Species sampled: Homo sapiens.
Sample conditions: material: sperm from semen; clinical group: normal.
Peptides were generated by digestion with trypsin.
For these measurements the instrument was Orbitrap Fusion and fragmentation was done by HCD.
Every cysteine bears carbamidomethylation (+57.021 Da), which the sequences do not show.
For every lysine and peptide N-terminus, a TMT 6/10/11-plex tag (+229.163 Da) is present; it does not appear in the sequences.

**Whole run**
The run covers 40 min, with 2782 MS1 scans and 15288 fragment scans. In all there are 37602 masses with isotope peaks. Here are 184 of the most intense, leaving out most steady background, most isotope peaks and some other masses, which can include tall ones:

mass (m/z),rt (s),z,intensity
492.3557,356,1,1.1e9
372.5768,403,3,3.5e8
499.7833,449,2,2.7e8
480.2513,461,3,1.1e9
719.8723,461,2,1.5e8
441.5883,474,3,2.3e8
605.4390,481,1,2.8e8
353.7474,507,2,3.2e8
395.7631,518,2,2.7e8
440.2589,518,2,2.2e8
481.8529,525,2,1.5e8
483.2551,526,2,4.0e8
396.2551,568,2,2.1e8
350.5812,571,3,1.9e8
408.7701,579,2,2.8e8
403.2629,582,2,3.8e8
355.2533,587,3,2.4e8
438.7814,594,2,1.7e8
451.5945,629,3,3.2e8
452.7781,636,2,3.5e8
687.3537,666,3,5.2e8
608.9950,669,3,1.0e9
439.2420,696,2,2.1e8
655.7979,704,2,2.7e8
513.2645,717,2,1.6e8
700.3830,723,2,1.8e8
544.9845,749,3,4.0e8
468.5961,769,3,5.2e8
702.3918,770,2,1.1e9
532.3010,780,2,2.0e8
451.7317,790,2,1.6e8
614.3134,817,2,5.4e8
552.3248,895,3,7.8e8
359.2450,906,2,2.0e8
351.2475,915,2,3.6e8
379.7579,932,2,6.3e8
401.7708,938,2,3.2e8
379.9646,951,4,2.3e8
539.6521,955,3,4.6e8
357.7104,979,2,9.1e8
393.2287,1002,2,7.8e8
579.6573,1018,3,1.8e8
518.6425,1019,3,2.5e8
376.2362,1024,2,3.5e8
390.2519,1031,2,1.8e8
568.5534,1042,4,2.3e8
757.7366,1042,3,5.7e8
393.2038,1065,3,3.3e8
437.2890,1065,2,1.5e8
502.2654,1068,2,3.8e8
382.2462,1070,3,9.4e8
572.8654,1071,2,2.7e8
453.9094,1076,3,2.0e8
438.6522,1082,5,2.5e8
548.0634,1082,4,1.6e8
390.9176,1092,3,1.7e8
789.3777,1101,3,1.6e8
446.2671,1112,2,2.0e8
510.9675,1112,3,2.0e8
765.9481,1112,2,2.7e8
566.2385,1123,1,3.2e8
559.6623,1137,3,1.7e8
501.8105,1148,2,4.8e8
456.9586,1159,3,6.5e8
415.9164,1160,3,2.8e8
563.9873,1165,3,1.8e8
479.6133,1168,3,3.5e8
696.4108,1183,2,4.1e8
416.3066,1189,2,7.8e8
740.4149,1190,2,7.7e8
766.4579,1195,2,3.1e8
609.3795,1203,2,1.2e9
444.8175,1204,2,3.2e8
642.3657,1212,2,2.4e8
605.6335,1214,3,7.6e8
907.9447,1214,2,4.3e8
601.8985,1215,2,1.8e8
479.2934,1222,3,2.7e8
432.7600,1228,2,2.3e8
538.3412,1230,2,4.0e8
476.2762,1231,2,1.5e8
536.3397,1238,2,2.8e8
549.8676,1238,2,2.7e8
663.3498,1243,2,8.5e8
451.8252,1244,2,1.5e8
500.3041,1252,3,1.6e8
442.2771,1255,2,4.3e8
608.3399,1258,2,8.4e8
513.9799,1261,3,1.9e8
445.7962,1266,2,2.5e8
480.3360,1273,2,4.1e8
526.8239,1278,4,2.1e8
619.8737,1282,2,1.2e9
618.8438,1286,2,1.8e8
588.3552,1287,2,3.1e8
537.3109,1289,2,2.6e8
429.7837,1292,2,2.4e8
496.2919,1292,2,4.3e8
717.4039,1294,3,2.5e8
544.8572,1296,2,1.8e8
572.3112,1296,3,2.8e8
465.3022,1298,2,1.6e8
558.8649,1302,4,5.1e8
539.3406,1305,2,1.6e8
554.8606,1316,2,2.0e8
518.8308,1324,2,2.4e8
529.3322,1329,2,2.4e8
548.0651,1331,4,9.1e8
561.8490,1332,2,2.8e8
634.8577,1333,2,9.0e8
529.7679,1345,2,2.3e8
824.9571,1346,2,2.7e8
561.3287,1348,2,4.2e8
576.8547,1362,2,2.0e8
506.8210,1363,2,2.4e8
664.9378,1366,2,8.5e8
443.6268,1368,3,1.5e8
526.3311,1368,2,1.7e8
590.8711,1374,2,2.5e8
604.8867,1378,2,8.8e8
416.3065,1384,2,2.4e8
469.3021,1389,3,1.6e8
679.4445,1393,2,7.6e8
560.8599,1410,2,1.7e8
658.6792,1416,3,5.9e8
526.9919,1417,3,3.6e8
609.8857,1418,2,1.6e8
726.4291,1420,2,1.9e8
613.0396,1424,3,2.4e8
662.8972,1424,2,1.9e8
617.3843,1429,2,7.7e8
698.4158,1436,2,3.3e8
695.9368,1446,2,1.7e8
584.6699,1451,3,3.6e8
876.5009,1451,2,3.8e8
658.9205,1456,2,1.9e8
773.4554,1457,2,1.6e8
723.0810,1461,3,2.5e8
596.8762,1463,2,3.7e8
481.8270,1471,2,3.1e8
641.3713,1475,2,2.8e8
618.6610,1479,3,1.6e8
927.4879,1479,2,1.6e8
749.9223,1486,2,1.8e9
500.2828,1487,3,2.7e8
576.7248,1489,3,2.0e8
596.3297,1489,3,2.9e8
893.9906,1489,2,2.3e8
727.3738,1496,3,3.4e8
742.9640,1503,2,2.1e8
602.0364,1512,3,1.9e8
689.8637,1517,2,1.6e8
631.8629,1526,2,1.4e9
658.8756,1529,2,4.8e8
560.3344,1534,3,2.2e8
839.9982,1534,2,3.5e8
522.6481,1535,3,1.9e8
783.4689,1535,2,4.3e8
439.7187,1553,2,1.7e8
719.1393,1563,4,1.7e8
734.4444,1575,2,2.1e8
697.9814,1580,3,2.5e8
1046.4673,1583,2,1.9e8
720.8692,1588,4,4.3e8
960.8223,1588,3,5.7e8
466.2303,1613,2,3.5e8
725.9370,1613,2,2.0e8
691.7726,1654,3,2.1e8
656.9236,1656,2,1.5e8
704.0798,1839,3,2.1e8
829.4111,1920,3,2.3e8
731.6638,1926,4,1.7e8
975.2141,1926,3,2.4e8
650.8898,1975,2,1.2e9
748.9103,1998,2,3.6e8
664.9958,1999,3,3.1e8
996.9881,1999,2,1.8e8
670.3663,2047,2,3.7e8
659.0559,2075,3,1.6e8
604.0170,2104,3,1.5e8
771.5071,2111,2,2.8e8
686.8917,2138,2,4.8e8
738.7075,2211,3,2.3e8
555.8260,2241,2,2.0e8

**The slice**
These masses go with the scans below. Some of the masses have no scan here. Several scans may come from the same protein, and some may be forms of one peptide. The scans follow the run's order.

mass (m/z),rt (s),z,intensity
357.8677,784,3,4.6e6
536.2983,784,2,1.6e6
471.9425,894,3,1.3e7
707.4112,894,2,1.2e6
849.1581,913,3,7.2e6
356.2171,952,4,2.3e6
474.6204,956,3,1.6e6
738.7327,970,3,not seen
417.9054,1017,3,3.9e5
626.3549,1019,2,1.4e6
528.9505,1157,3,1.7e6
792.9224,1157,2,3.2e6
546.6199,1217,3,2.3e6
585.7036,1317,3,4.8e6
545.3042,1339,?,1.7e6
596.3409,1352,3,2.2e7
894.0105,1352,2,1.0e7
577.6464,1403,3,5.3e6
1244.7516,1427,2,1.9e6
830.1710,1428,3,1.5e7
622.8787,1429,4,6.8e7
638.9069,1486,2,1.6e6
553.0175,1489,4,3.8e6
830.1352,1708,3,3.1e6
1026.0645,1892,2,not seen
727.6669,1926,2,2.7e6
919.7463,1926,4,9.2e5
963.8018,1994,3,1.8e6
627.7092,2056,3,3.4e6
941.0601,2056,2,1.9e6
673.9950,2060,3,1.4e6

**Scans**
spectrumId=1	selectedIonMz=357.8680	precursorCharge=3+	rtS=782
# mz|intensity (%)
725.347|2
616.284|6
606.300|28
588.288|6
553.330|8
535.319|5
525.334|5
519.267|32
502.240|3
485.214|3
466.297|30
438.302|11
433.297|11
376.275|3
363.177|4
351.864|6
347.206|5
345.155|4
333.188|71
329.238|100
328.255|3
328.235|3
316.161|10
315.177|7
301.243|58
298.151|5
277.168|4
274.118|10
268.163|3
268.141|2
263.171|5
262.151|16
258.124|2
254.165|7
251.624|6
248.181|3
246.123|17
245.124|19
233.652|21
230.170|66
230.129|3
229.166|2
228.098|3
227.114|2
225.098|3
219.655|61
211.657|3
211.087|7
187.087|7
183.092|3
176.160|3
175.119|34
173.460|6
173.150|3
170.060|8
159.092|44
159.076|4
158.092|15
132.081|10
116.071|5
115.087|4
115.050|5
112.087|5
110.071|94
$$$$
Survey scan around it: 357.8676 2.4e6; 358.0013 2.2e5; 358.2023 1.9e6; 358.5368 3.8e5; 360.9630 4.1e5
Labelled peaks:
m/z 110.071: imm. H
m/z 112.087: imm. R-17
m/z 158.092: y1-17
m/z 159.076: internal AS
m/z 159.092: imm. W
m/z 175.119: y1
m/z 225.098: internal HS
m/z 230.129: internal WA-28
m/z 230.170: cleaved tag
m/z 233.652: b2^2+
m/z 245.124: y2-17
m/z 246.123: internal SW-28
m/z 251.624: y4-17^2+
m/z 258.124: internal WA
m/z 262.151: y2
m/z 268.163: b3-18^2+
m/z 274.118: internal SW
m/z 277.168: b3^2+
m/z 301.243: a1
m/z 315.177: y3-18
m/z 316.161: y3-17
m/z 329.238: b1
m/z 333.188: y3
m/z 345.155: internal SWA
m/z 351.864: prec-18^3+
m/z 363.177: y6-18^2+
m/z 438.302: a2
m/z 466.297: b2
m/z 502.240: y4-17
m/z 519.267: y4
m/z 525.334: a3
m/z 535.319: b3-18
m/z 553.330: b3
m/z 588.288: y5-18
m/z 606.300: y5
m/z 725.347: y6-18
Sequence: VHSWASR
Confidence: 0.99
Other possibilities: none in contention

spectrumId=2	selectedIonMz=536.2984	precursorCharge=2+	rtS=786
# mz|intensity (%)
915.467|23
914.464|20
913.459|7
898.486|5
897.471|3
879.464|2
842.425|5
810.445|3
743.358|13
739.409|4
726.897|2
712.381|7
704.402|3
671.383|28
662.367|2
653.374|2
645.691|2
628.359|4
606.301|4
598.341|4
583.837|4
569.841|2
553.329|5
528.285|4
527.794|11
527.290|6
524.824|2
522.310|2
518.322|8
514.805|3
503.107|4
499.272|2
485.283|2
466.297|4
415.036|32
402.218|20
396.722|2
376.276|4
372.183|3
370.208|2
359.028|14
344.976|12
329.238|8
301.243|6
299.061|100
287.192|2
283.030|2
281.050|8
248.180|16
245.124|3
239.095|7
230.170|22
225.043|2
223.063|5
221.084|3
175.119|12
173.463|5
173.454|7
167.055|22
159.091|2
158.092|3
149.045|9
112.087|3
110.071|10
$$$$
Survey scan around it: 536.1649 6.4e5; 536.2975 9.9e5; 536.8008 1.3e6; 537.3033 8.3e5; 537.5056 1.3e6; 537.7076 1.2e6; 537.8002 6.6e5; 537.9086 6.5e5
The same neutral mass as scan 1, at another charge and at about the same time. Shared peaks include that scan's b1, b2, b3, y1 and y5.
Labelled peaks:
m/z 110.071: imm. H
m/z 112.087: imm. R-17
m/z 158.092: y1-17
m/z 159.091: imm. W
m/z 175.119: y1
m/z 230.170: cleaved tag
m/z 245.124: y2-17
m/z 301.243: a1
m/z 329.238: b1
m/z 370.208: b4^2+
m/z 372.183: y6^2+
m/z 396.722: b5-18^2+
m/z 466.297: b2
m/z 527.290: prec-18^2+
m/z 553.329: b3
m/z 606.301: y5
m/z 739.409: b4
m/z 743.358: y6
m/z 810.445: b5
m/z 879.464: b6-18
m/z 897.471: b6
Sequence: VHSWASR
Confidence: 0.99
Other possibilities: none in contention

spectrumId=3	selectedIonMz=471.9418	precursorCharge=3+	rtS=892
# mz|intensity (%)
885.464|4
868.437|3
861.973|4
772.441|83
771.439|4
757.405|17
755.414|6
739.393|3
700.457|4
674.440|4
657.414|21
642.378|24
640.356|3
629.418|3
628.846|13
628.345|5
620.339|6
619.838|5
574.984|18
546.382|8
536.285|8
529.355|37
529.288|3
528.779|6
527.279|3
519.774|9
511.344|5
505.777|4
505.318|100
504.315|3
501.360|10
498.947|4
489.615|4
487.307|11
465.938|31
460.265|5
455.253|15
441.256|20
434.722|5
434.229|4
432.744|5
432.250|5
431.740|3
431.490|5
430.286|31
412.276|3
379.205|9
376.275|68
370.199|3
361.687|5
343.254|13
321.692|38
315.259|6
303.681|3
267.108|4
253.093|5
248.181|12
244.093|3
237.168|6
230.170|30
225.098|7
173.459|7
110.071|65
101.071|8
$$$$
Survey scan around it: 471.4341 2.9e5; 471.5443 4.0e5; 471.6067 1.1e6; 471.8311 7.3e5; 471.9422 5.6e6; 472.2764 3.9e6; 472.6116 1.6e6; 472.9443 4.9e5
Labelled peaks:
m/z 101.071: imm. Q
m/z 110.071: imm. H
m/z 225.098: internal DH-28
m/z 230.170: cleaved tag
m/z 244.093: internal QD
m/z 253.093: internal DH
m/z 267.108: internal HE
m/z 315.259: a1
m/z 321.692: y3^2+
m/z 343.254: b1
m/z 370.199: y4-18^2+
m/z 376.275: y1
m/z 379.205: y4^2+
m/z 412.276: b2-18
m/z 430.286: b2
m/z 434.229: y5-18^2+
m/z 434.722: y5-17^2+
m/z 455.253: b6^2+
m/z 465.938: prec-18^3+
m/z 487.307: y2-18
m/z 501.360: a3
m/z 505.318: y2
m/z 511.344: b3-18
m/z 519.774: b7^2+
m/z 527.279: y7-18^2+
m/z 529.355: b3
m/z 536.285: y7^2+
m/z 629.418: a4
m/z 642.378: y3
m/z 657.414: b4
m/z 739.393: y4-18
m/z 755.414: b5-17
m/z 757.405: y4
m/z 772.441: b5
m/z 868.437: y5-17
m/z 885.464: y5
Sequence: ISVQDHEK
Confidence: 0.99
Other possibilities: none in contention

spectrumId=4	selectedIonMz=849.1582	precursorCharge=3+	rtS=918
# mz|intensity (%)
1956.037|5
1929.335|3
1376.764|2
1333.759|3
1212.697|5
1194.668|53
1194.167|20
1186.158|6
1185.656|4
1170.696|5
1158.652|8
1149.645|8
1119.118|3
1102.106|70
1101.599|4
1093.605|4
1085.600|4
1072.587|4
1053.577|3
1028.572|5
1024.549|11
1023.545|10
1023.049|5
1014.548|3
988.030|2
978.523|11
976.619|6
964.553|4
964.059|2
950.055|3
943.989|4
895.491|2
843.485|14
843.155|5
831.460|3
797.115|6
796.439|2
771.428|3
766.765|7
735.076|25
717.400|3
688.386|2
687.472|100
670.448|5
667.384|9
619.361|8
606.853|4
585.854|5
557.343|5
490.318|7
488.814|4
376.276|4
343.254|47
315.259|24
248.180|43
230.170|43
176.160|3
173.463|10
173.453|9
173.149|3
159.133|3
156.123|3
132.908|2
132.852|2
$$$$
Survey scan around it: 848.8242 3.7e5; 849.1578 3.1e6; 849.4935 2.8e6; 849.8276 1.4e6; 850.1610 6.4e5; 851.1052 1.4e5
Labelled peaks:
m/z 230.170: cleaved tag
m/z 376.276: y1
m/z 488.814: y4^2+
m/z 490.318: y2
m/z 557.343: y5^2+
m/z 619.361: y3
m/z 843.155: prec-18^3+
m/z 843.485: prec-17^3+
m/z 964.059: b11^2+
m/z 964.553: b11^2+ 13C
m/z 976.619: y4
m/z 1028.572: b12^2+
m/z 1085.600: b13^2+
Sequence: N[+0.9840]M[+15.9949]QKEAIAAHKENK
Confidence: 0.40
Other possibilities: NM[+15.9949]Q[+0.9840]KEAIAAHKENK - 0.15; anything else - 0.45
The fragments leave the site open.

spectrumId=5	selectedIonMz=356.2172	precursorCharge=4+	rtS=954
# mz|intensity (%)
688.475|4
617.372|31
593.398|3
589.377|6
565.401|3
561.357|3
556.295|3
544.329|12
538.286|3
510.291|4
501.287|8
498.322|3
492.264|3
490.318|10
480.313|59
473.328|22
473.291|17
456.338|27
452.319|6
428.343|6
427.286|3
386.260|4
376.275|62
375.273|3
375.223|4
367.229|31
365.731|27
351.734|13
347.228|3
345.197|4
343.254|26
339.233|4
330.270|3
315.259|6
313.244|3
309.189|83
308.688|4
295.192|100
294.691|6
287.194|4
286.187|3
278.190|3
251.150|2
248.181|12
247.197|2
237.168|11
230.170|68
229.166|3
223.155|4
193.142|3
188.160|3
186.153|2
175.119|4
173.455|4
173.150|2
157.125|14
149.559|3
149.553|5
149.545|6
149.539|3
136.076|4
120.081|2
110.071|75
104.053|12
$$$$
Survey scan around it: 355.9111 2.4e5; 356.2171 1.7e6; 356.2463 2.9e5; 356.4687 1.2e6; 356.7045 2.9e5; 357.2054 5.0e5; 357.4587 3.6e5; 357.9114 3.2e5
Labelled peaks:
m/z 104.053: imm. M
m/z 110.071: imm. H
m/z 223.155: internal LH-28
m/z 230.170: cleaved tag
m/z 251.150: internal LH
m/z 309.189: b3^2+
m/z 339.233: a1
m/z 365.731: b4^2+
m/z 367.229: b1
m/z 376.275: y1
m/z 452.319: a2
m/z 473.291: y2-17
m/z 480.313: b2
m/z 490.318: y2
m/z 544.329: y3-17
m/z 561.357: y3
m/z 589.377: a3
m/z 617.372: b3
Sequence: HLHLMANK
Confidence: 0.99
Other possibilities: none in contention

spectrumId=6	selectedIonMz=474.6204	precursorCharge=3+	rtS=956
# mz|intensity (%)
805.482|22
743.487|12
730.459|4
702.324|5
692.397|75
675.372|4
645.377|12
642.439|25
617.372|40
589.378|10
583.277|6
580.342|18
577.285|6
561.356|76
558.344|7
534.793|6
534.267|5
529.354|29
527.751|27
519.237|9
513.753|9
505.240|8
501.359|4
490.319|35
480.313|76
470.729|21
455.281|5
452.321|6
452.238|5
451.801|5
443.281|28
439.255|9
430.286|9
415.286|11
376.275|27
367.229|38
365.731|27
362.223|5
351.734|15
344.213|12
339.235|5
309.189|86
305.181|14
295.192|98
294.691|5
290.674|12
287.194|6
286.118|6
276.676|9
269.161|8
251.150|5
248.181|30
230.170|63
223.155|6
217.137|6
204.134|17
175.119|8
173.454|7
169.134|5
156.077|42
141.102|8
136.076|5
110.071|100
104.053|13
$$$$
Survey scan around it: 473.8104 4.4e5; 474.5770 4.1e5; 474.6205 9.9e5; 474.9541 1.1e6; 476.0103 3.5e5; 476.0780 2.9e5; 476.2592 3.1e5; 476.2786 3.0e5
The same neutral mass as scan 5, at another charge and at about the same time. Shared peaks include scan 5's b1, b2, b3, b3^2+, b4^2+, y1, y2 and y3.
Labelled peaks:
m/z 104.053: imm. M
m/z 110.071: imm. H
m/z 223.155: internal LH-28
m/z 230.170: cleaved tag
m/z 251.150: internal LH
m/z 309.189: b3^2+
m/z 339.235: a1
m/z 365.731: b4^2+
m/z 367.229: b1
m/z 376.275: y1
m/z 452.321: a2
m/z 480.313: b2
m/z 490.319: y2
m/z 561.356: y3
m/z 589.378: a3
m/z 617.372: b3
m/z 675.372: y4-17
m/z 692.397: y4
m/z 730.459: b4
m/z 805.482: y5
Sequence: HLHLMANK
Confidence: 0.99
Other possibilities: none in contention

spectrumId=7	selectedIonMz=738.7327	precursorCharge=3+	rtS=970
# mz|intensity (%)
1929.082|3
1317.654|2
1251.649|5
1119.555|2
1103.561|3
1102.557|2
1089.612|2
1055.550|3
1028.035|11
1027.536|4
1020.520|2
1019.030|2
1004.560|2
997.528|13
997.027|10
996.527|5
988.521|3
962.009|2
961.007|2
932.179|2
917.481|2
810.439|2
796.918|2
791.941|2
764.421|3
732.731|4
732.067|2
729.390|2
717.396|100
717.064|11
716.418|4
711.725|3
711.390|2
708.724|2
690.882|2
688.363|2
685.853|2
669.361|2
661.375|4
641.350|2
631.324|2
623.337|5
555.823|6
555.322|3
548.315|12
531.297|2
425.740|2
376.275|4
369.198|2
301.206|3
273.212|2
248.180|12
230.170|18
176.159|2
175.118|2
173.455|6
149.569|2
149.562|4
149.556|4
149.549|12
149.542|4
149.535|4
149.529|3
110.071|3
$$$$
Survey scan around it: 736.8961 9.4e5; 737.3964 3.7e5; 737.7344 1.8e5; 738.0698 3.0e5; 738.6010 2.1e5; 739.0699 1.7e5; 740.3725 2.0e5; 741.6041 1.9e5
Labelled peaks:
m/z 230.170: cleaved tag
m/z 273.212: a1
m/z 301.206: b1
m/z 376.275: y1
m/z 531.297: b3
m/z 548.315: y5^2+
m/z 623.337: y3
m/z 641.350: y7^2+
m/z 690.882: y8^2+
m/z 717.396: prec-64^3+
m/z 732.731: prec-18^3+
m/z 1055.550: b9-64
m/z 1119.555: b9
Sequence: ATEGM[+15.9949]VVADKN[+0.9840]CSK
Confidence: 0.65
Other possibilities: anything else - 0.35

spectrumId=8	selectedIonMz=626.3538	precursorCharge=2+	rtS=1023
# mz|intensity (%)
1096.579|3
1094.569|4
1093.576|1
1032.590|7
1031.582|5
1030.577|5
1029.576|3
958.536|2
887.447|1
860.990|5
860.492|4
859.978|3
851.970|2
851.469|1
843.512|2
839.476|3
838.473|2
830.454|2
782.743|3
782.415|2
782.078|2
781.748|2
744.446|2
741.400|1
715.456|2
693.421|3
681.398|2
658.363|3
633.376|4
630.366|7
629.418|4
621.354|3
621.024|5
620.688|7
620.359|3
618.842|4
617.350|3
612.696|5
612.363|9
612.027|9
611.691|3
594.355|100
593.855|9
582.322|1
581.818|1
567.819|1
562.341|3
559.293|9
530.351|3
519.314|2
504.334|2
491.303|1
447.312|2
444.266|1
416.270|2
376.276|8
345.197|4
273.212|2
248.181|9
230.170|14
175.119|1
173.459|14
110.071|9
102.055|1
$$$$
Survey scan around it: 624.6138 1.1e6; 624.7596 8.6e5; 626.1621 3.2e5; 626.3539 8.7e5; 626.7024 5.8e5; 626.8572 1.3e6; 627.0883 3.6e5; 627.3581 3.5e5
Labelled peaks:
m/z 230.170: cleaved tag
m/z 345.197: b1
m/z 376.276: y1
m/z 416.270: a2
m/z 444.266: b2
m/z 447.312: y2
m/z 530.351: y3-64
m/z 559.293: b3
m/z 594.355: y3
m/z 617.350: prec-18^2+
m/z 629.418: y4-64
m/z 630.366: a4
m/z 658.363: b4
m/z 693.421: y4
m/z 741.400: b5-64
m/z 744.446: y5-64
m/z 843.512: y6-64
Sequence: DVN[+0.9840]VM[+15.9949]AK
Confidence: 0.99
Other possibilities: none in contention

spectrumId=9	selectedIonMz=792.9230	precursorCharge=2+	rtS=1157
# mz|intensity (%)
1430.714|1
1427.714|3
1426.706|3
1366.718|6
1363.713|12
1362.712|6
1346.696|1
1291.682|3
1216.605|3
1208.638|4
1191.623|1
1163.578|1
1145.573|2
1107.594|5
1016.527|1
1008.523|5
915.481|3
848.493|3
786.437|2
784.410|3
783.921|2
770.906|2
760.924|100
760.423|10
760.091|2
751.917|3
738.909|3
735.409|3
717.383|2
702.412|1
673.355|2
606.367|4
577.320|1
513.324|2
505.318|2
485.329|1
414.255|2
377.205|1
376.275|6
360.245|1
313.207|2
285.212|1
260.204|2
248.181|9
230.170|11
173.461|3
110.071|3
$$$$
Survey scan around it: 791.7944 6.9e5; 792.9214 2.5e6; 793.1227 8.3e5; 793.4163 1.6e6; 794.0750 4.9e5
Labelled peaks:
m/z 230.170: cleaved tag
m/z 376.275: y1
m/z 377.205: b1
m/z 414.255: b2-64
m/z 505.318: y2
m/z 513.324: b3-64
m/z 577.320: b3
m/z 606.367: y3
m/z 673.355: b4-64
m/z 735.409: y4
m/z 760.924: prec-64^2+
m/z 783.921: prec-18^2+
m/z 784.410: prec-17^2+
m/z 786.437: b5-64
m/z 848.493: y5
m/z 915.481: b6-64
m/z 1008.523: y6
m/z 1016.527: b7-64
m/z 1107.594: y7
m/z 1145.573: b8-64
m/z 1191.623: y8-17
m/z 1208.638: y8
Sequence: M[+15.9949]TVCLETEK
Confidence: 0.99
Other possibilities: none in contention

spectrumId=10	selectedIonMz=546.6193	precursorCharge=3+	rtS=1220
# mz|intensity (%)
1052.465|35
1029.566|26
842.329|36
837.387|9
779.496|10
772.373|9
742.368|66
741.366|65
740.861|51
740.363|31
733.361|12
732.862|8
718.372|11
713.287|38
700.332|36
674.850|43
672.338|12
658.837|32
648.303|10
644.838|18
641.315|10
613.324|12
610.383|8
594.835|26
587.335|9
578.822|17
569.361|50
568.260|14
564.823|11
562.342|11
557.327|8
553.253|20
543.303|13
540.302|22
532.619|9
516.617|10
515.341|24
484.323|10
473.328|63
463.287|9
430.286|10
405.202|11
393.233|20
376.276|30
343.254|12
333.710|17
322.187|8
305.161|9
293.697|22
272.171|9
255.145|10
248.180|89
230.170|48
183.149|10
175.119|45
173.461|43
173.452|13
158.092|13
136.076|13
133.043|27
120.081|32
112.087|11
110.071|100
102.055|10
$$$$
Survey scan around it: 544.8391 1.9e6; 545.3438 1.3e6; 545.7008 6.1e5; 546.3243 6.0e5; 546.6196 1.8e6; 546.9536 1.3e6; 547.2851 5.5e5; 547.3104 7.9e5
Labelled peaks:
m/z 102.055: imm. E
m/z 112.087: imm. R-17
m/z 120.081: imm. F
m/z 133.043: imm. C(cam)
m/z 158.092: y1-17
m/z 175.119: y1
m/z 230.170: cleaved tag
m/z 293.697: b3^2+
m/z 305.161: y2-17
m/z 322.187: y2
m/z 333.710: b4-17^2+
m/z 343.254: b1
m/z 430.286: b2
m/z 463.287: b6^2+
m/z 543.303: b7^2+
m/z 553.253: y4
m/z 569.361: b3-17
m/z 578.822: b8^2+
m/z 648.303: y10^2+
m/z 658.837: b9^2+
m/z 713.287: y5
m/z 779.496: b5-17
m/z 842.329: y6
m/z 1052.465: y8
Sequence: LSRPLECACFR
Confidence: 0.99
Other possibilities: none in contention

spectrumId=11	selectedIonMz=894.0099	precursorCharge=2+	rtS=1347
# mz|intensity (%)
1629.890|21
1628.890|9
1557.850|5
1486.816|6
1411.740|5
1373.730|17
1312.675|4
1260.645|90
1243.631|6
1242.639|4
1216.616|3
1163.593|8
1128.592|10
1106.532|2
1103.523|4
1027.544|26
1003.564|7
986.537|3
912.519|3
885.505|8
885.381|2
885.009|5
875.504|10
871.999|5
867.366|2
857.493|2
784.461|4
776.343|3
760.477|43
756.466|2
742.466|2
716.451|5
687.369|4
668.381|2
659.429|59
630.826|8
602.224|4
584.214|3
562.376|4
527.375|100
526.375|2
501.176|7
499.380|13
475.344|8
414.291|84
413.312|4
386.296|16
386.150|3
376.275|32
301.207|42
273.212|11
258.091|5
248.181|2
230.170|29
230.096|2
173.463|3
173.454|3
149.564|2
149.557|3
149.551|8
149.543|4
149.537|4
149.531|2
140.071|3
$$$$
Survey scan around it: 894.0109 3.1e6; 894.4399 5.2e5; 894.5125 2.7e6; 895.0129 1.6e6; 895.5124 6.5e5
Labelled peaks:
m/z 230.096: internal PC-28
m/z 230.170: cleaved tag
m/z 258.091: internal PC
m/z 273.212: a1
m/z 301.207: b1
m/z 376.275: y1
m/z 386.150: internal PCQ
m/z 386.296: a2
m/z 414.291: b2
m/z 475.344: y2
m/z 499.380: a3
m/z 501.176: internal PCQD
m/z 527.375: b3
m/z 562.376: y3
m/z 602.224: internal PCQDT
m/z 630.826: y9^2+
m/z 659.429: y4
m/z 687.369: y10^2+
m/z 742.466: y5-18
m/z 756.466: a5
m/z 760.477: y5
m/z 784.461: b5
m/z 857.493: y6-18
m/z 875.504: y6
m/z 885.009: prec-18^2+
m/z 885.505: prec-17^2+
m/z 912.519: b6
m/z 986.537: y7-17
m/z 1003.564: y7
m/z 1027.544: b7
m/z 1128.592: b8
m/z 1163.593: y8
m/z 1242.639: y9-18
m/z 1260.645: y9
m/z 1312.675: b10
m/z 1373.730: y10
m/z 1411.740: b11
m/z 1486.816: y11
Sequence: AILPCQDTPSVK
Confidence: 0.99
Other possibilities: none in contention

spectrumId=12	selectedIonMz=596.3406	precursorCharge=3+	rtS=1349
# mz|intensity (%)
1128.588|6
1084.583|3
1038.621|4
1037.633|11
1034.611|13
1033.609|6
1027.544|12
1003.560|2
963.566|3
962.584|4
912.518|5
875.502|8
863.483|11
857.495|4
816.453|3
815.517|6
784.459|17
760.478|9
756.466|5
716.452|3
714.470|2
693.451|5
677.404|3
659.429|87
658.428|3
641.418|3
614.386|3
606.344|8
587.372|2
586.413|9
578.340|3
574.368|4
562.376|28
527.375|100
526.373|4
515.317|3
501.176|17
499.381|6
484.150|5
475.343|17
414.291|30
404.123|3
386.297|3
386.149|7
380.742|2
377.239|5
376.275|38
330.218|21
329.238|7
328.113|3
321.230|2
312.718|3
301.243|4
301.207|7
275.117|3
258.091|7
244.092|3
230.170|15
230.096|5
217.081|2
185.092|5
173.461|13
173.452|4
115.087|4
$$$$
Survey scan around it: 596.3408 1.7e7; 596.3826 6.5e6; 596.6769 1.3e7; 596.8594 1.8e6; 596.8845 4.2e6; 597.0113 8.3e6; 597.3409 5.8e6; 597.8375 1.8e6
The same neutral mass as scan 11, in a different charge state and at about the same time. The peaks in common include that scan's b8, y1, y2, y3, y4, y5, y6 and y7.
Labelled peaks:
m/z 185.092: internal PS
m/z 217.081: internal DT
m/z 230.096: internal PC-28
m/z 230.170: cleaved tag
m/z 244.092: internal QD
m/z 258.091: internal PC
m/z 301.207: b1
m/z 330.218: y4^2+
m/z 376.275: y1
m/z 380.742: y5^2+
m/z 386.149: internal PCQ
m/z 386.297: a2
m/z 404.123: internal CQD
m/z 414.291: b2
m/z 475.343: y2
m/z 499.381: a3
m/z 501.176: internal PCQD
m/z 527.375: b3
m/z 562.376: y3
m/z 641.418: y4-18
m/z 659.429: y4
m/z 756.466: a5
m/z 760.478: y5
m/z 784.459: b5
m/z 857.495: y6-18
m/z 875.502: y6
m/z 912.518: b6
m/z 1003.560: y7
m/z 1027.544: b7
m/z 1128.588: b8
Sequence: AILPCQDTPSVK
Confidence: 0.99
Other possibilities: none in contention

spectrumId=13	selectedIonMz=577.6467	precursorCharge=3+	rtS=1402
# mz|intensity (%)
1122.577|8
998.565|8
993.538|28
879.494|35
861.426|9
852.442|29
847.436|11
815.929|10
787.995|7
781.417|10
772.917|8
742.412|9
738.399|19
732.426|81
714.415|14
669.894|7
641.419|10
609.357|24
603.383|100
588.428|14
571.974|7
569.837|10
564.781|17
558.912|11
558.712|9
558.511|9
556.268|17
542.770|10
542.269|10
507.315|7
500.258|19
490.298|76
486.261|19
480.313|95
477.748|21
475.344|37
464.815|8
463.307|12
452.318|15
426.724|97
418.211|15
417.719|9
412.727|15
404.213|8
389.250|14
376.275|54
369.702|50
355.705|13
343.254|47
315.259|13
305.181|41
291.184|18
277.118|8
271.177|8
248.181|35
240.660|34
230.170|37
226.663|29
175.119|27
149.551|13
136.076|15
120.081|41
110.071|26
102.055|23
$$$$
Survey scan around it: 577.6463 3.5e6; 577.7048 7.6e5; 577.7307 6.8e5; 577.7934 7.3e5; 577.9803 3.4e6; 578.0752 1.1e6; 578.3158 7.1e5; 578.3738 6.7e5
Labelled peaks:
m/z 102.055: imm. E
m/z 110.071: imm. H
m/z 120.081: imm. F
m/z 175.119: y1
m/z 230.170: cleaved tag
m/z 240.660: b2^2+
m/z 271.177: y2-17
m/z 277.118: internal FE
m/z 305.181: b3^2+
m/z 315.259: a1
m/z 343.254: b1
m/z 369.702: b4^2+
m/z 389.250: y3
m/z 417.719: b5-18^2+
m/z 418.211: b5-17^2+
m/z 426.724: b5^2+
m/z 452.318: a2
m/z 480.313: b2
m/z 490.298: y4
m/z 500.258: b6^2+
m/z 556.268: b7-17^2+
m/z 564.781: b7^2+
m/z 571.974: prec-17^3+
m/z 603.383: y5
m/z 609.357: b3
m/z 714.415: y6-18
m/z 732.426: y6
m/z 738.399: b4
m/z 852.442: b5
m/z 879.494: y7
m/z 993.538: y8
m/z 1122.577: y9
Sequence: LHEENFEITTLR
Confidence: 0.99
Other possibilities: none in contention

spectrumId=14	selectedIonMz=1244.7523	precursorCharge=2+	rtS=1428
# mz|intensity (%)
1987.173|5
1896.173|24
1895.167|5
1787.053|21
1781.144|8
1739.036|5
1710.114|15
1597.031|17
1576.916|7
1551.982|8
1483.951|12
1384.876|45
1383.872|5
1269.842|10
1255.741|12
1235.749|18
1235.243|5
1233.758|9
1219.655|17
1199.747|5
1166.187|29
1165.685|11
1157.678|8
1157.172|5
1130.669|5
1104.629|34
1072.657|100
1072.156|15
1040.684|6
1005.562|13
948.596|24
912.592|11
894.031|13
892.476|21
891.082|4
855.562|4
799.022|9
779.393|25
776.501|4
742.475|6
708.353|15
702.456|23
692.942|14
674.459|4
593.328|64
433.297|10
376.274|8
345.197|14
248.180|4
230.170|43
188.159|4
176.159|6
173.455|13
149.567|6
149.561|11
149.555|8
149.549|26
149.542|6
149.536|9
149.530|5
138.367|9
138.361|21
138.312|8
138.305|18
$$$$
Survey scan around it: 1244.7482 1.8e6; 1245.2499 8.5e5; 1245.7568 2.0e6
Labelled peaks:
m/z 230.170: cleaved tag
m/z 345.197: b1
m/z 376.274: y1
m/z 433.297: y2
m/z 593.328: y3
m/z 674.459: a2
m/z 702.456: b2
m/z 708.353: y4
m/z 742.475: b7^2+
m/z 779.393: y5
m/z 799.022: b8^2+
m/z 855.562: b9^2+
m/z 891.082: b10^2+
m/z 892.476: y6
m/z 894.031: y12^2+
m/z 912.592: b4
m/z 948.596: b11^2+
m/z 1005.562: y7
m/z 1072.657: y13^2+
m/z 1104.629: y8
m/z 1219.655: y9
m/z 1235.749: prec-18^2+
m/z 1269.842: b5
m/z 1384.876: b6
m/z 1483.951: b7
m/z 1576.916: y10
m/z 1597.031: b8
m/z 1710.114: b9
m/z 1781.144: b10
m/z 1787.053: y12
m/z 1896.173: b11
Sequence: DKPLKDVIIADCGK
Confidence: 0.99
Other possibilities: none in contention

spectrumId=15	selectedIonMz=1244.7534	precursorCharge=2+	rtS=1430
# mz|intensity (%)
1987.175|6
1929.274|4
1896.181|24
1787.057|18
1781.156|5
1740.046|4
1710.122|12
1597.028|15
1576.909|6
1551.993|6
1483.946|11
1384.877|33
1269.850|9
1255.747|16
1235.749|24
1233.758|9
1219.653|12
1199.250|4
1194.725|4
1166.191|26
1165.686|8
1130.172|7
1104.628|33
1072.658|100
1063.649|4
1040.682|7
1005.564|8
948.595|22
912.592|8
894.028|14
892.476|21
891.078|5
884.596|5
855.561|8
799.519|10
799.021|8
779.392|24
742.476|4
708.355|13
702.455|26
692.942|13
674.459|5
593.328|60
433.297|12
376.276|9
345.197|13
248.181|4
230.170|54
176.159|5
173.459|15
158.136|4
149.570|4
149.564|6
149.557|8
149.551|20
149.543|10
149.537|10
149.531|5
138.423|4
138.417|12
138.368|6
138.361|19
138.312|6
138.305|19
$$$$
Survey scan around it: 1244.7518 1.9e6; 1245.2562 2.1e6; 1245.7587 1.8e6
The same precursor as scan 14 and at about the same time. Shared peaks include scan 14's y6, y7, y8, y9, y10, y12, y12^2+ and y13^2+.
Labelled peaks:
m/z 230.170: cleaved tag
m/z 345.197: b1
m/z 376.276: y1
m/z 433.297: y2
m/z 593.328: y3
m/z 674.459: a2
m/z 702.455: b2
m/z 708.355: y4
m/z 742.476: b7^2+
m/z 779.392: y5
m/z 799.021: b8^2+
m/z 799.519: b8^2+ 13C
m/z 855.561: b9^2+
m/z 884.596: a4
m/z 891.078: b10^2+
m/z 892.476: y6
m/z 894.028: y12^2+
m/z 912.592: b4
m/z 948.595: b11^2+
m/z 1005.564: y7
m/z 1063.649: y13-18^2+
m/z 1072.658: y13^2+
m/z 1104.628: y8
m/z 1219.653: y9
m/z 1235.749: prec-18^2+
m/z 1269.850: b5
m/z 1384.877: b6
m/z 1483.946: b7
m/z 1576.909: y10
m/z 1597.028: b8
m/z 1710.122: b9
m/z 1781.156: b10
m/z 1787.057: y12
m/z 1896.181: b11
Sequence: DKPLKDVIIADCGK
Confidence: 0.99
Other possibilities: none in contention

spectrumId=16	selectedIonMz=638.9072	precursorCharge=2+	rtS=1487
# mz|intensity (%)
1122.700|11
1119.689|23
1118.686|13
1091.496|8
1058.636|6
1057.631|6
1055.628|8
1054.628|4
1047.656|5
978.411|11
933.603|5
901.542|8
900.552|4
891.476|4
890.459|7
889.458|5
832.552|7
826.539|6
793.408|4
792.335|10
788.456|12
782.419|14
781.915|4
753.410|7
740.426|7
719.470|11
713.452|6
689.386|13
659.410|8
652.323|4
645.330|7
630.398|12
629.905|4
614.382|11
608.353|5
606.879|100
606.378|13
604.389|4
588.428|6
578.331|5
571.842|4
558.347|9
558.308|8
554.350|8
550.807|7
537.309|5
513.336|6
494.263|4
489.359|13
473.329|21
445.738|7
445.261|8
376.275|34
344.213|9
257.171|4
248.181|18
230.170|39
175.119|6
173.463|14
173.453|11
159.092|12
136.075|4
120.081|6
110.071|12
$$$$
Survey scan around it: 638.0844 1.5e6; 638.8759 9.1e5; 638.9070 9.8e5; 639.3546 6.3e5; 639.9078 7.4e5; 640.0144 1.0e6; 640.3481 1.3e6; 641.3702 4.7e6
Labelled peaks:
m/z 230.170: cleaved tag
m/z 344.213: b1
m/z 376.275: y1
m/z 445.261: b2
m/z 489.359: y2
m/z 558.347: b3
m/z 588.428: y3
m/z 629.905: prec-18^2+
m/z 630.398: prec-17^2+
m/z 689.386: b4
m/z 719.470: y4
m/z 788.456: b5
m/z 832.552: y5
m/z 901.542: b6
m/z 933.603: y6
Sequence: NTLMVIK
Confidence: 0.99
Other possibilities: none in contention

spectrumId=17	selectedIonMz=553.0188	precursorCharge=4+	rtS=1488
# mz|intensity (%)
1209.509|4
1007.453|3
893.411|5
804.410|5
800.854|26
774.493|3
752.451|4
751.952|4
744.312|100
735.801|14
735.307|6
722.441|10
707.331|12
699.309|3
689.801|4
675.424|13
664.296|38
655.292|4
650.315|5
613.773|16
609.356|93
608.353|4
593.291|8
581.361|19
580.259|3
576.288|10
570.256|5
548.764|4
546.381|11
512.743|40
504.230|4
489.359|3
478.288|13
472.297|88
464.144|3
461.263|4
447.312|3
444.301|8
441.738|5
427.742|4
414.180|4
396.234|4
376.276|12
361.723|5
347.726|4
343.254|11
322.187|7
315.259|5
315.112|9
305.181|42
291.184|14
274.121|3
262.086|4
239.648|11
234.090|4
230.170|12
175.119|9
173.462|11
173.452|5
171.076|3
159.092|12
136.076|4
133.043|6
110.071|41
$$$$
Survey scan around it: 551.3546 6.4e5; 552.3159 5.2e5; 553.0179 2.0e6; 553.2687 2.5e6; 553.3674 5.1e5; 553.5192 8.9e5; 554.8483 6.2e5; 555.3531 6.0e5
Labelled peaks:
m/z 110.071: imm. H
m/z 133.043: imm. C(cam)
m/z 159.092: imm. W
m/z 175.119: y1
m/z 230.170: cleaved tag
m/z 234.090: internal CT-28
m/z 239.648: y3^2+
m/z 262.086: internal CT
m/z 274.121: internal IC
m/z 305.181: b3^2+
m/z 315.259: a1
m/z 322.187: y2
m/z 343.254: b1
m/z 361.723: b4^2+
m/z 441.738: b5^2+
m/z 444.301: a2
m/z 461.263: y3-17
m/z 464.144: internal CTSD
m/z 472.297: b2
m/z 478.288: y3
m/z 504.230: y7-17^2+
m/z 512.743: y7^2+
m/z 548.764: prec-17^4+
m/z 570.256: y8^2+
m/z 576.288: y4-17
m/z 581.361: a3
m/z 593.291: b8^2+
m/z 609.356: b3
m/z 613.773: y9^2+
m/z 650.315: b9^2+
m/z 655.292: y10-18^2+
m/z 664.296: y10^2+
m/z 707.331: y5-17
m/z 722.441: b4
m/z 735.307: y11-18^2+
m/z 735.801: y11-17^2+
m/z 744.312: y11^2+
m/z 800.854: y12^2+
m/z 893.411: y6-17
m/z 1007.453: y7-17
m/z 1209.509: y9-17
Sequence: IEHICTSDNWMDRFR
Confidence: 0.99
Other possibilities: none in contention

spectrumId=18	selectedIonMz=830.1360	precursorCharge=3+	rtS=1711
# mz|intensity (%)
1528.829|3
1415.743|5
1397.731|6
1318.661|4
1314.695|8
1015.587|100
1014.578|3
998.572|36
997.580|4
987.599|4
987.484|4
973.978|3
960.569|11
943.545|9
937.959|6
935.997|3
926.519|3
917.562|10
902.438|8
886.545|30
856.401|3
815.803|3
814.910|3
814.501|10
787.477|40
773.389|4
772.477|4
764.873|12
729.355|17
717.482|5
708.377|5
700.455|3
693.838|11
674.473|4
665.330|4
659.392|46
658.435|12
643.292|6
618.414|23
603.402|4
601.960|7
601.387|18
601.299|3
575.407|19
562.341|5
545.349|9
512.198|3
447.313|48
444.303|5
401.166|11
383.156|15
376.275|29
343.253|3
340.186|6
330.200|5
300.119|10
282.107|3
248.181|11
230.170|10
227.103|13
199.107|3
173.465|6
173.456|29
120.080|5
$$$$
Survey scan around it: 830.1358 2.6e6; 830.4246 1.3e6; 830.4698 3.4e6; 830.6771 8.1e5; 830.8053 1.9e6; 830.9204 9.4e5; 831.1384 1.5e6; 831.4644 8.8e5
Labelled peaks:
m/z 230.170: cleaved tag
m/z 376.275: y1
m/z 447.313: y2
m/z 601.387: y4
m/z 659.392: b4
m/z 700.455: y5
m/z 926.519: b6-18
Sequence: TQVTREAISLVCEAVPGAK via the M+1 peak
Confidence: 0.45
Other possibilities: anything else - 0.55

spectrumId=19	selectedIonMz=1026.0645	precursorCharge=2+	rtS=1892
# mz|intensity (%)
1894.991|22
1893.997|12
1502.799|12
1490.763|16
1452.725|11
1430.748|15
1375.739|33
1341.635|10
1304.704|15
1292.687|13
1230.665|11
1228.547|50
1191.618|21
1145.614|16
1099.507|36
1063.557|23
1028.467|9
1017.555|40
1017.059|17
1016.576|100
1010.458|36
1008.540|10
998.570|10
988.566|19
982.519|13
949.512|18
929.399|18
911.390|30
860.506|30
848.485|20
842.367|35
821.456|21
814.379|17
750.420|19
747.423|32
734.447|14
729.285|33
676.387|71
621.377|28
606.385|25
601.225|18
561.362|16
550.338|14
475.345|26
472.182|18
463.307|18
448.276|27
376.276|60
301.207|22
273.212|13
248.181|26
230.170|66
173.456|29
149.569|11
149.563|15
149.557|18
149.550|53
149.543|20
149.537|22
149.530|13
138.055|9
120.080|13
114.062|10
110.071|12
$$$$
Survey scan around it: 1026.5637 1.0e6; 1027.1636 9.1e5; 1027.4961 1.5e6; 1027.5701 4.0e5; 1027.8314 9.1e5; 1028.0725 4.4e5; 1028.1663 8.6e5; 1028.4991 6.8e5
Labelled peaks:
m/z 120.080: imm. F
m/z 230.170: cleaved tag
m/z 273.212: a1
m/z 301.207: b1
m/z 376.276: y1
m/z 448.276: b2
m/z 463.307: y2
m/z 550.338: y3
m/z 561.362: b3
m/z 621.377: y4
m/z 676.387: b4
m/z 747.423: b5
m/z 750.420: y5
m/z 821.456: y6
m/z 860.506: b6
m/z 949.512: y7
m/z 988.566: b7
m/z 1017.059: prec-18^2+
m/z 1017.555: prec-17^2+
m/z 1063.557: y8
m/z 1191.618: y9
m/z 1230.665: b9
m/z 1304.704: y10
m/z 1375.739: y11
m/z 1430.748: b11
m/z 1490.763: y12
Sequence: AFLDALQNQAEASSK
Confidence: 0.99
Other possibilities: none in contention

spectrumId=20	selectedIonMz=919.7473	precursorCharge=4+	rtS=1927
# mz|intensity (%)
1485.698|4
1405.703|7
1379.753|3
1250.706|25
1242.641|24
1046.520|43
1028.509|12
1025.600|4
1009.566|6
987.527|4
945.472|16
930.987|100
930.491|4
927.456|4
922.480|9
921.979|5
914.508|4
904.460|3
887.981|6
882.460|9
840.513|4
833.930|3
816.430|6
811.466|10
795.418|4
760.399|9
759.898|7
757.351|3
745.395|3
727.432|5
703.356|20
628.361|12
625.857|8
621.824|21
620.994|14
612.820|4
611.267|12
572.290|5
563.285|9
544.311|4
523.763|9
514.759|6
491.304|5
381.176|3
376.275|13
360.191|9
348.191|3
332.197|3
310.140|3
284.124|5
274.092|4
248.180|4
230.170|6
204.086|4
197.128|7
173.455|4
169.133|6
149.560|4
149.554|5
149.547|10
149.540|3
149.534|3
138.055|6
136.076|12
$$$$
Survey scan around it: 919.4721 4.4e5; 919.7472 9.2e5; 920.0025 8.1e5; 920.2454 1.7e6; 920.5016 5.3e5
Labelled peaks:
m/z 136.076: imm. Y
m/z 169.133: internal PV-28
m/z 197.128: internal PV
m/z 230.170: cleaved tag
m/z 284.124: internal PDA
m/z 310.140: internal PPD
m/z 348.191: internal YLA
m/z 360.191: internal PVY
m/z 376.275: y1
m/z 381.176: internal PPDA
m/z 491.304: y2
m/z 544.311: internal PVYLA
m/z 611.267: internal PPDATE
m/z 620.994: y15^3+
m/z 625.857: y9^2+
m/z 628.361: y3
m/z 727.432: y4
m/z 745.395: b5
m/z 816.430: b6
m/z 833.930: y13^2+
m/z 840.513: y5
m/z 882.460: y14^2+
m/z 921.979: y15-18^2+
m/z 922.480: y15-17^2+
m/z 927.456: b7-18
m/z 930.987: y15^2+
m/z 945.472: b7
m/z 987.527: y16^2+
m/z 1025.600: y7
m/z 1028.509: b8-18
m/z 1046.520: b8
m/z 1242.641: b10
m/z 1250.706: y9
m/z 1379.753: y10
m/z 1405.703: b11
Sequence: TVEEGAETPVYLALLPPDATEPQGQLVHDK
Confidence: 0.99
Other possibilities: none in contention

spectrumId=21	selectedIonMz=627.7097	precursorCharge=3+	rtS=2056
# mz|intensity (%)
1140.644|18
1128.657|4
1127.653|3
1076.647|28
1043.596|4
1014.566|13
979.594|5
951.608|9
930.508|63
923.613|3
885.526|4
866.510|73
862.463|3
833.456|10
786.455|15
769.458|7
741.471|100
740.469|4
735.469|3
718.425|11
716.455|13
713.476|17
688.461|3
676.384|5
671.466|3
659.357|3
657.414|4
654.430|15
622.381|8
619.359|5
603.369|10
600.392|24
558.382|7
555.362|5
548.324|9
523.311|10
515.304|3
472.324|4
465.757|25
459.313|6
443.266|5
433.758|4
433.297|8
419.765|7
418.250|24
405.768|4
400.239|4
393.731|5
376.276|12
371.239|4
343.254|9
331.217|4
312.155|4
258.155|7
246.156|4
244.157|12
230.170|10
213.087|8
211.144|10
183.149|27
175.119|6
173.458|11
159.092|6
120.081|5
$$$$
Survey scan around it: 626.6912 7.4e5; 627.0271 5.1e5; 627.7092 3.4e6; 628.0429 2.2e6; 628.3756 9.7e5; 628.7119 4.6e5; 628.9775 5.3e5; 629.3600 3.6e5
Labelled peaks:
m/z 175.119: y1
m/z 230.170: cleaved tag
m/z 246.156: y2
m/z 312.155: internal PDV
m/z 331.217: b1
m/z 400.239: b2-18
m/z 418.250: b2
m/z 433.758: y8-64^2+
m/z 465.757: y8^2+
m/z 472.324: y4
m/z 515.304: b3
m/z 555.362: y5-64
m/z 619.359: y5
m/z 654.430: y6-64
m/z 713.476: a5
m/z 718.425: y6
m/z 741.471: b5
m/z 769.458: y7-64
m/z 833.456: y7
m/z 866.510: y8-64
m/z 923.613: a7
m/z 930.508: y8
m/z 951.608: b7
m/z 979.594: y9-64
m/z 1043.596: y9
m/z 1076.647: y10-64
m/z 1140.644: y10
Sequence: TSPILPLPDVM[+15.9949]LLAR
Confidence: 0.99
Other possibilities: none in contention

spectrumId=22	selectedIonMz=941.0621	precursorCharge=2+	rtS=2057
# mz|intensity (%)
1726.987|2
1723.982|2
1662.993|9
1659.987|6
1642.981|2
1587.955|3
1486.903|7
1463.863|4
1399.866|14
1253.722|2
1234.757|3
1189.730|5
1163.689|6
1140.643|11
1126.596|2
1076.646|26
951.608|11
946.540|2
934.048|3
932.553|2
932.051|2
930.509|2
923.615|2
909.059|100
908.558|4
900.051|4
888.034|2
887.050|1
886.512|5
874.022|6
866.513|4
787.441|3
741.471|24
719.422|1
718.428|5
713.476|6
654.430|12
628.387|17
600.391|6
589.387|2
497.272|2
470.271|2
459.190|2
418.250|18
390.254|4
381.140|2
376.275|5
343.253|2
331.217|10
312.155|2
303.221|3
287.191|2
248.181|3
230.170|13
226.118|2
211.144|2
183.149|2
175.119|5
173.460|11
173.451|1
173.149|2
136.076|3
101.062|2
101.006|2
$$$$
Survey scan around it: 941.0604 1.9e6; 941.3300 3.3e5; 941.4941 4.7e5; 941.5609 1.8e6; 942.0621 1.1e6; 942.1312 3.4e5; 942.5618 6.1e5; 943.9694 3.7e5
The same neutral mass as scan 21, in a different charge state and at about the same time. Shared peaks include that scan's b1, b2, b5, b7, y1, y6, y8 and y10.
Labelled peaks:
m/z 175.119: y1
m/z 230.170: cleaved tag
m/z 303.221: a1
m/z 312.155: internal PDV
m/z 331.217: b1
m/z 390.254: a2
m/z 418.250: b2
m/z 459.190: internal PDVM[+15.9949]
m/z 600.391: a4
m/z 628.387: b4
m/z 654.430: y6-64
m/z 713.476: a5
m/z 718.428: y6
m/z 741.471: b5
m/z 866.513: y8-64
m/z 909.059: prec-64^2+
m/z 923.615: a7
m/z 930.509: y8
m/z 932.051: prec-18^2+
m/z 932.553: prec-18^2+ 13C
m/z 951.608: b7
m/z 1076.646: y10-64
m/z 1140.643: y10
m/z 1163.689: b9
m/z 1189.730: y11-64
m/z 1253.722: y11
m/z 1399.866: y13-64
m/z 1463.863: y13
m/z 1486.903: y14-64
Sequence: TSPILPLPDVM[+15.9949]LLAR
Confidence: 0.99
Other possibilities: none in contention

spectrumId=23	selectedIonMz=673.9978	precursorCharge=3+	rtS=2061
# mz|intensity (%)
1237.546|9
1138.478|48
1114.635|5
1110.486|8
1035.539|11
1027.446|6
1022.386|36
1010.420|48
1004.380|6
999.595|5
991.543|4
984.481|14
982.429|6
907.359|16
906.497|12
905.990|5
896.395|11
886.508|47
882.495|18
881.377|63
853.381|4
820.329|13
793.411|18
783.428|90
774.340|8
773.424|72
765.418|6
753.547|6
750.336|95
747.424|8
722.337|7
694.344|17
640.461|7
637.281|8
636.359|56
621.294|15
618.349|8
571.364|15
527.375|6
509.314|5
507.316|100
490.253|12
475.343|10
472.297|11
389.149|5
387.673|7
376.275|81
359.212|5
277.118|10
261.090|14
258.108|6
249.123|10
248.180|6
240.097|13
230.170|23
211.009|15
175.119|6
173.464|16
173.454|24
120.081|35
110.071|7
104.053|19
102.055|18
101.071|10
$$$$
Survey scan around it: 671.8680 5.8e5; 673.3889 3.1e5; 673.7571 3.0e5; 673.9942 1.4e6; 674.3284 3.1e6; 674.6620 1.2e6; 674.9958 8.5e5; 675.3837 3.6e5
Labelled peaks:
m/z 101.071: imm. Q
m/z 102.055: imm. E
m/z 104.053: imm. M
m/z 120.081: imm. F
m/z 230.170: cleaved tag
m/z 240.097: internal EQ-18
m/z 249.123: internal FE-28
m/z 258.108: internal EQ
m/z 261.090: internal EM
m/z 277.118: internal FE
m/z 376.275: y1
m/z 389.149: internal MEQ
m/z 490.253: b2
m/z 507.316: y2
m/z 618.349: y3-18
m/z 621.294: b3
m/z 636.359: y3
m/z 722.337: a4
m/z 750.336: b4
m/z 765.418: y4-18
m/z 783.428: y4
m/z 853.381: a5
m/z 881.377: b5
m/z 882.495: y5
m/z 982.429: a6
m/z 1010.420: b6
m/z 1110.486: a7
m/z 1138.478: b7
m/z 1237.546: b8
Sequence: MEMEMEQVFEMK
Confidence: 0.99
Other possibilities: none in contention
Apparently also in the isolation window: GMFEVLEPLHAMMER, 3+, precursor 673.67. Ions: y1 175.119, y5 637.281, b4 694.344, y6 774.340, b5 793.411, b6 906.497, y8 984.481, b7 1035.539

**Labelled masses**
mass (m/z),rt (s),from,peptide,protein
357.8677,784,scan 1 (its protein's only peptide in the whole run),VHSWASR,CDRT15 (rests on one peptide)
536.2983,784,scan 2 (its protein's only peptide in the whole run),VHSWASR,CDRT15 (rests on one peptide)
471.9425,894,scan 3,ISVQDHEK,GARIN4
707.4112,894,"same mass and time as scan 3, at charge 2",ISVQDHEK,GARIN4
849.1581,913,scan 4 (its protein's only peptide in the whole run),N[+0.9840]M[+15.9949]QKEAIAAHKENK (only a guess),"TRIM69, if the peptide is right (rests on one peptide)"
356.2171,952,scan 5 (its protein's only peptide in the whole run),HLHLMANK,THNSL1 (rests on one peptide)
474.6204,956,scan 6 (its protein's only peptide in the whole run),HLHLMANK,THNSL1 (rests on one peptide)
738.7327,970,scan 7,ATEGM[+15.9949]VVADKN[+0.9840]CSK (uncertain),"PSMB7, if the peptide is right"
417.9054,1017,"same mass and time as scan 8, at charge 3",DVN[+0.9840]VM[+15.9949]AK,GARIN4
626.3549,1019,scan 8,DVN[+0.9840]VM[+15.9949]AK,GARIN4
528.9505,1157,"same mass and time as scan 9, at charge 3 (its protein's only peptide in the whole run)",M[+15.9949]TVCLETEK,BLVRA (rests on one peptide)
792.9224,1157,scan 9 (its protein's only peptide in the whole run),M[+15.9949]TVCLETEK,BLVRA (rests on one peptide)
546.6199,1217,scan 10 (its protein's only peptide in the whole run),LSRPLECACFR,RRAGA (rests on one peptide)
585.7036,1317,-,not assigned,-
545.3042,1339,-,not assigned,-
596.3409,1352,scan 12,AILPCQDTPSVK,LTA4H
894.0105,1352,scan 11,AILPCQDTPSVK,LTA4H
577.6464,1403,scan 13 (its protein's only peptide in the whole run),LHEENFEITTLR,TRNT1 (rests on one peptide)
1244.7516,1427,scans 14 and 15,DKPLKDVIIADCGK,PPIB
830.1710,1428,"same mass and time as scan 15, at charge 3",DKPLKDVIIADCGK,PPIB
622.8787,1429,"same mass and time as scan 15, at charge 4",DKPLKDVIIADCGK,PPIB
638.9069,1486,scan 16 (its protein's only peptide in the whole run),NTLMVIK,THADA (rests on one peptide)
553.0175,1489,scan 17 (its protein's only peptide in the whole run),IEHICTSDNWMDRFR,EDDM3B (rests on one peptide)
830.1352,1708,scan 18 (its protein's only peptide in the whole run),TQVTREAISLVCEAVPGAK via the M+1 peak (only a guess),"SHC1, if the peptide is right (rests on one peptide)"
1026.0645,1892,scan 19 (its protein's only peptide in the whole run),AFLDALQNQAEASSK,TRAP1 (rests on one peptide)
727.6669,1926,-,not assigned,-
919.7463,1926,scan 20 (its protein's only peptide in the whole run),TVEEGAETPVYLALLPPDATEPQGQLVHDK,CBR3 (rests on one peptide)
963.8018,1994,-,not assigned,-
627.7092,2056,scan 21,TSPILPLPDVM[+15.9949]LLAR,GARIN4
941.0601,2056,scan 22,TSPILPLPDVM[+15.9949]LLAR,GARIN4
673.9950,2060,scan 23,MEMEMEQVFEMK,SEPTIN7

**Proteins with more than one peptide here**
- Scans 3, 8, 21 and 22: 3 peptides of Golgi-associated RAB2 interactor protein 4 (GARIN4, Q8IYT1). These scans cover residues 76-90, 129-136 and 549-555 of its 594 residues.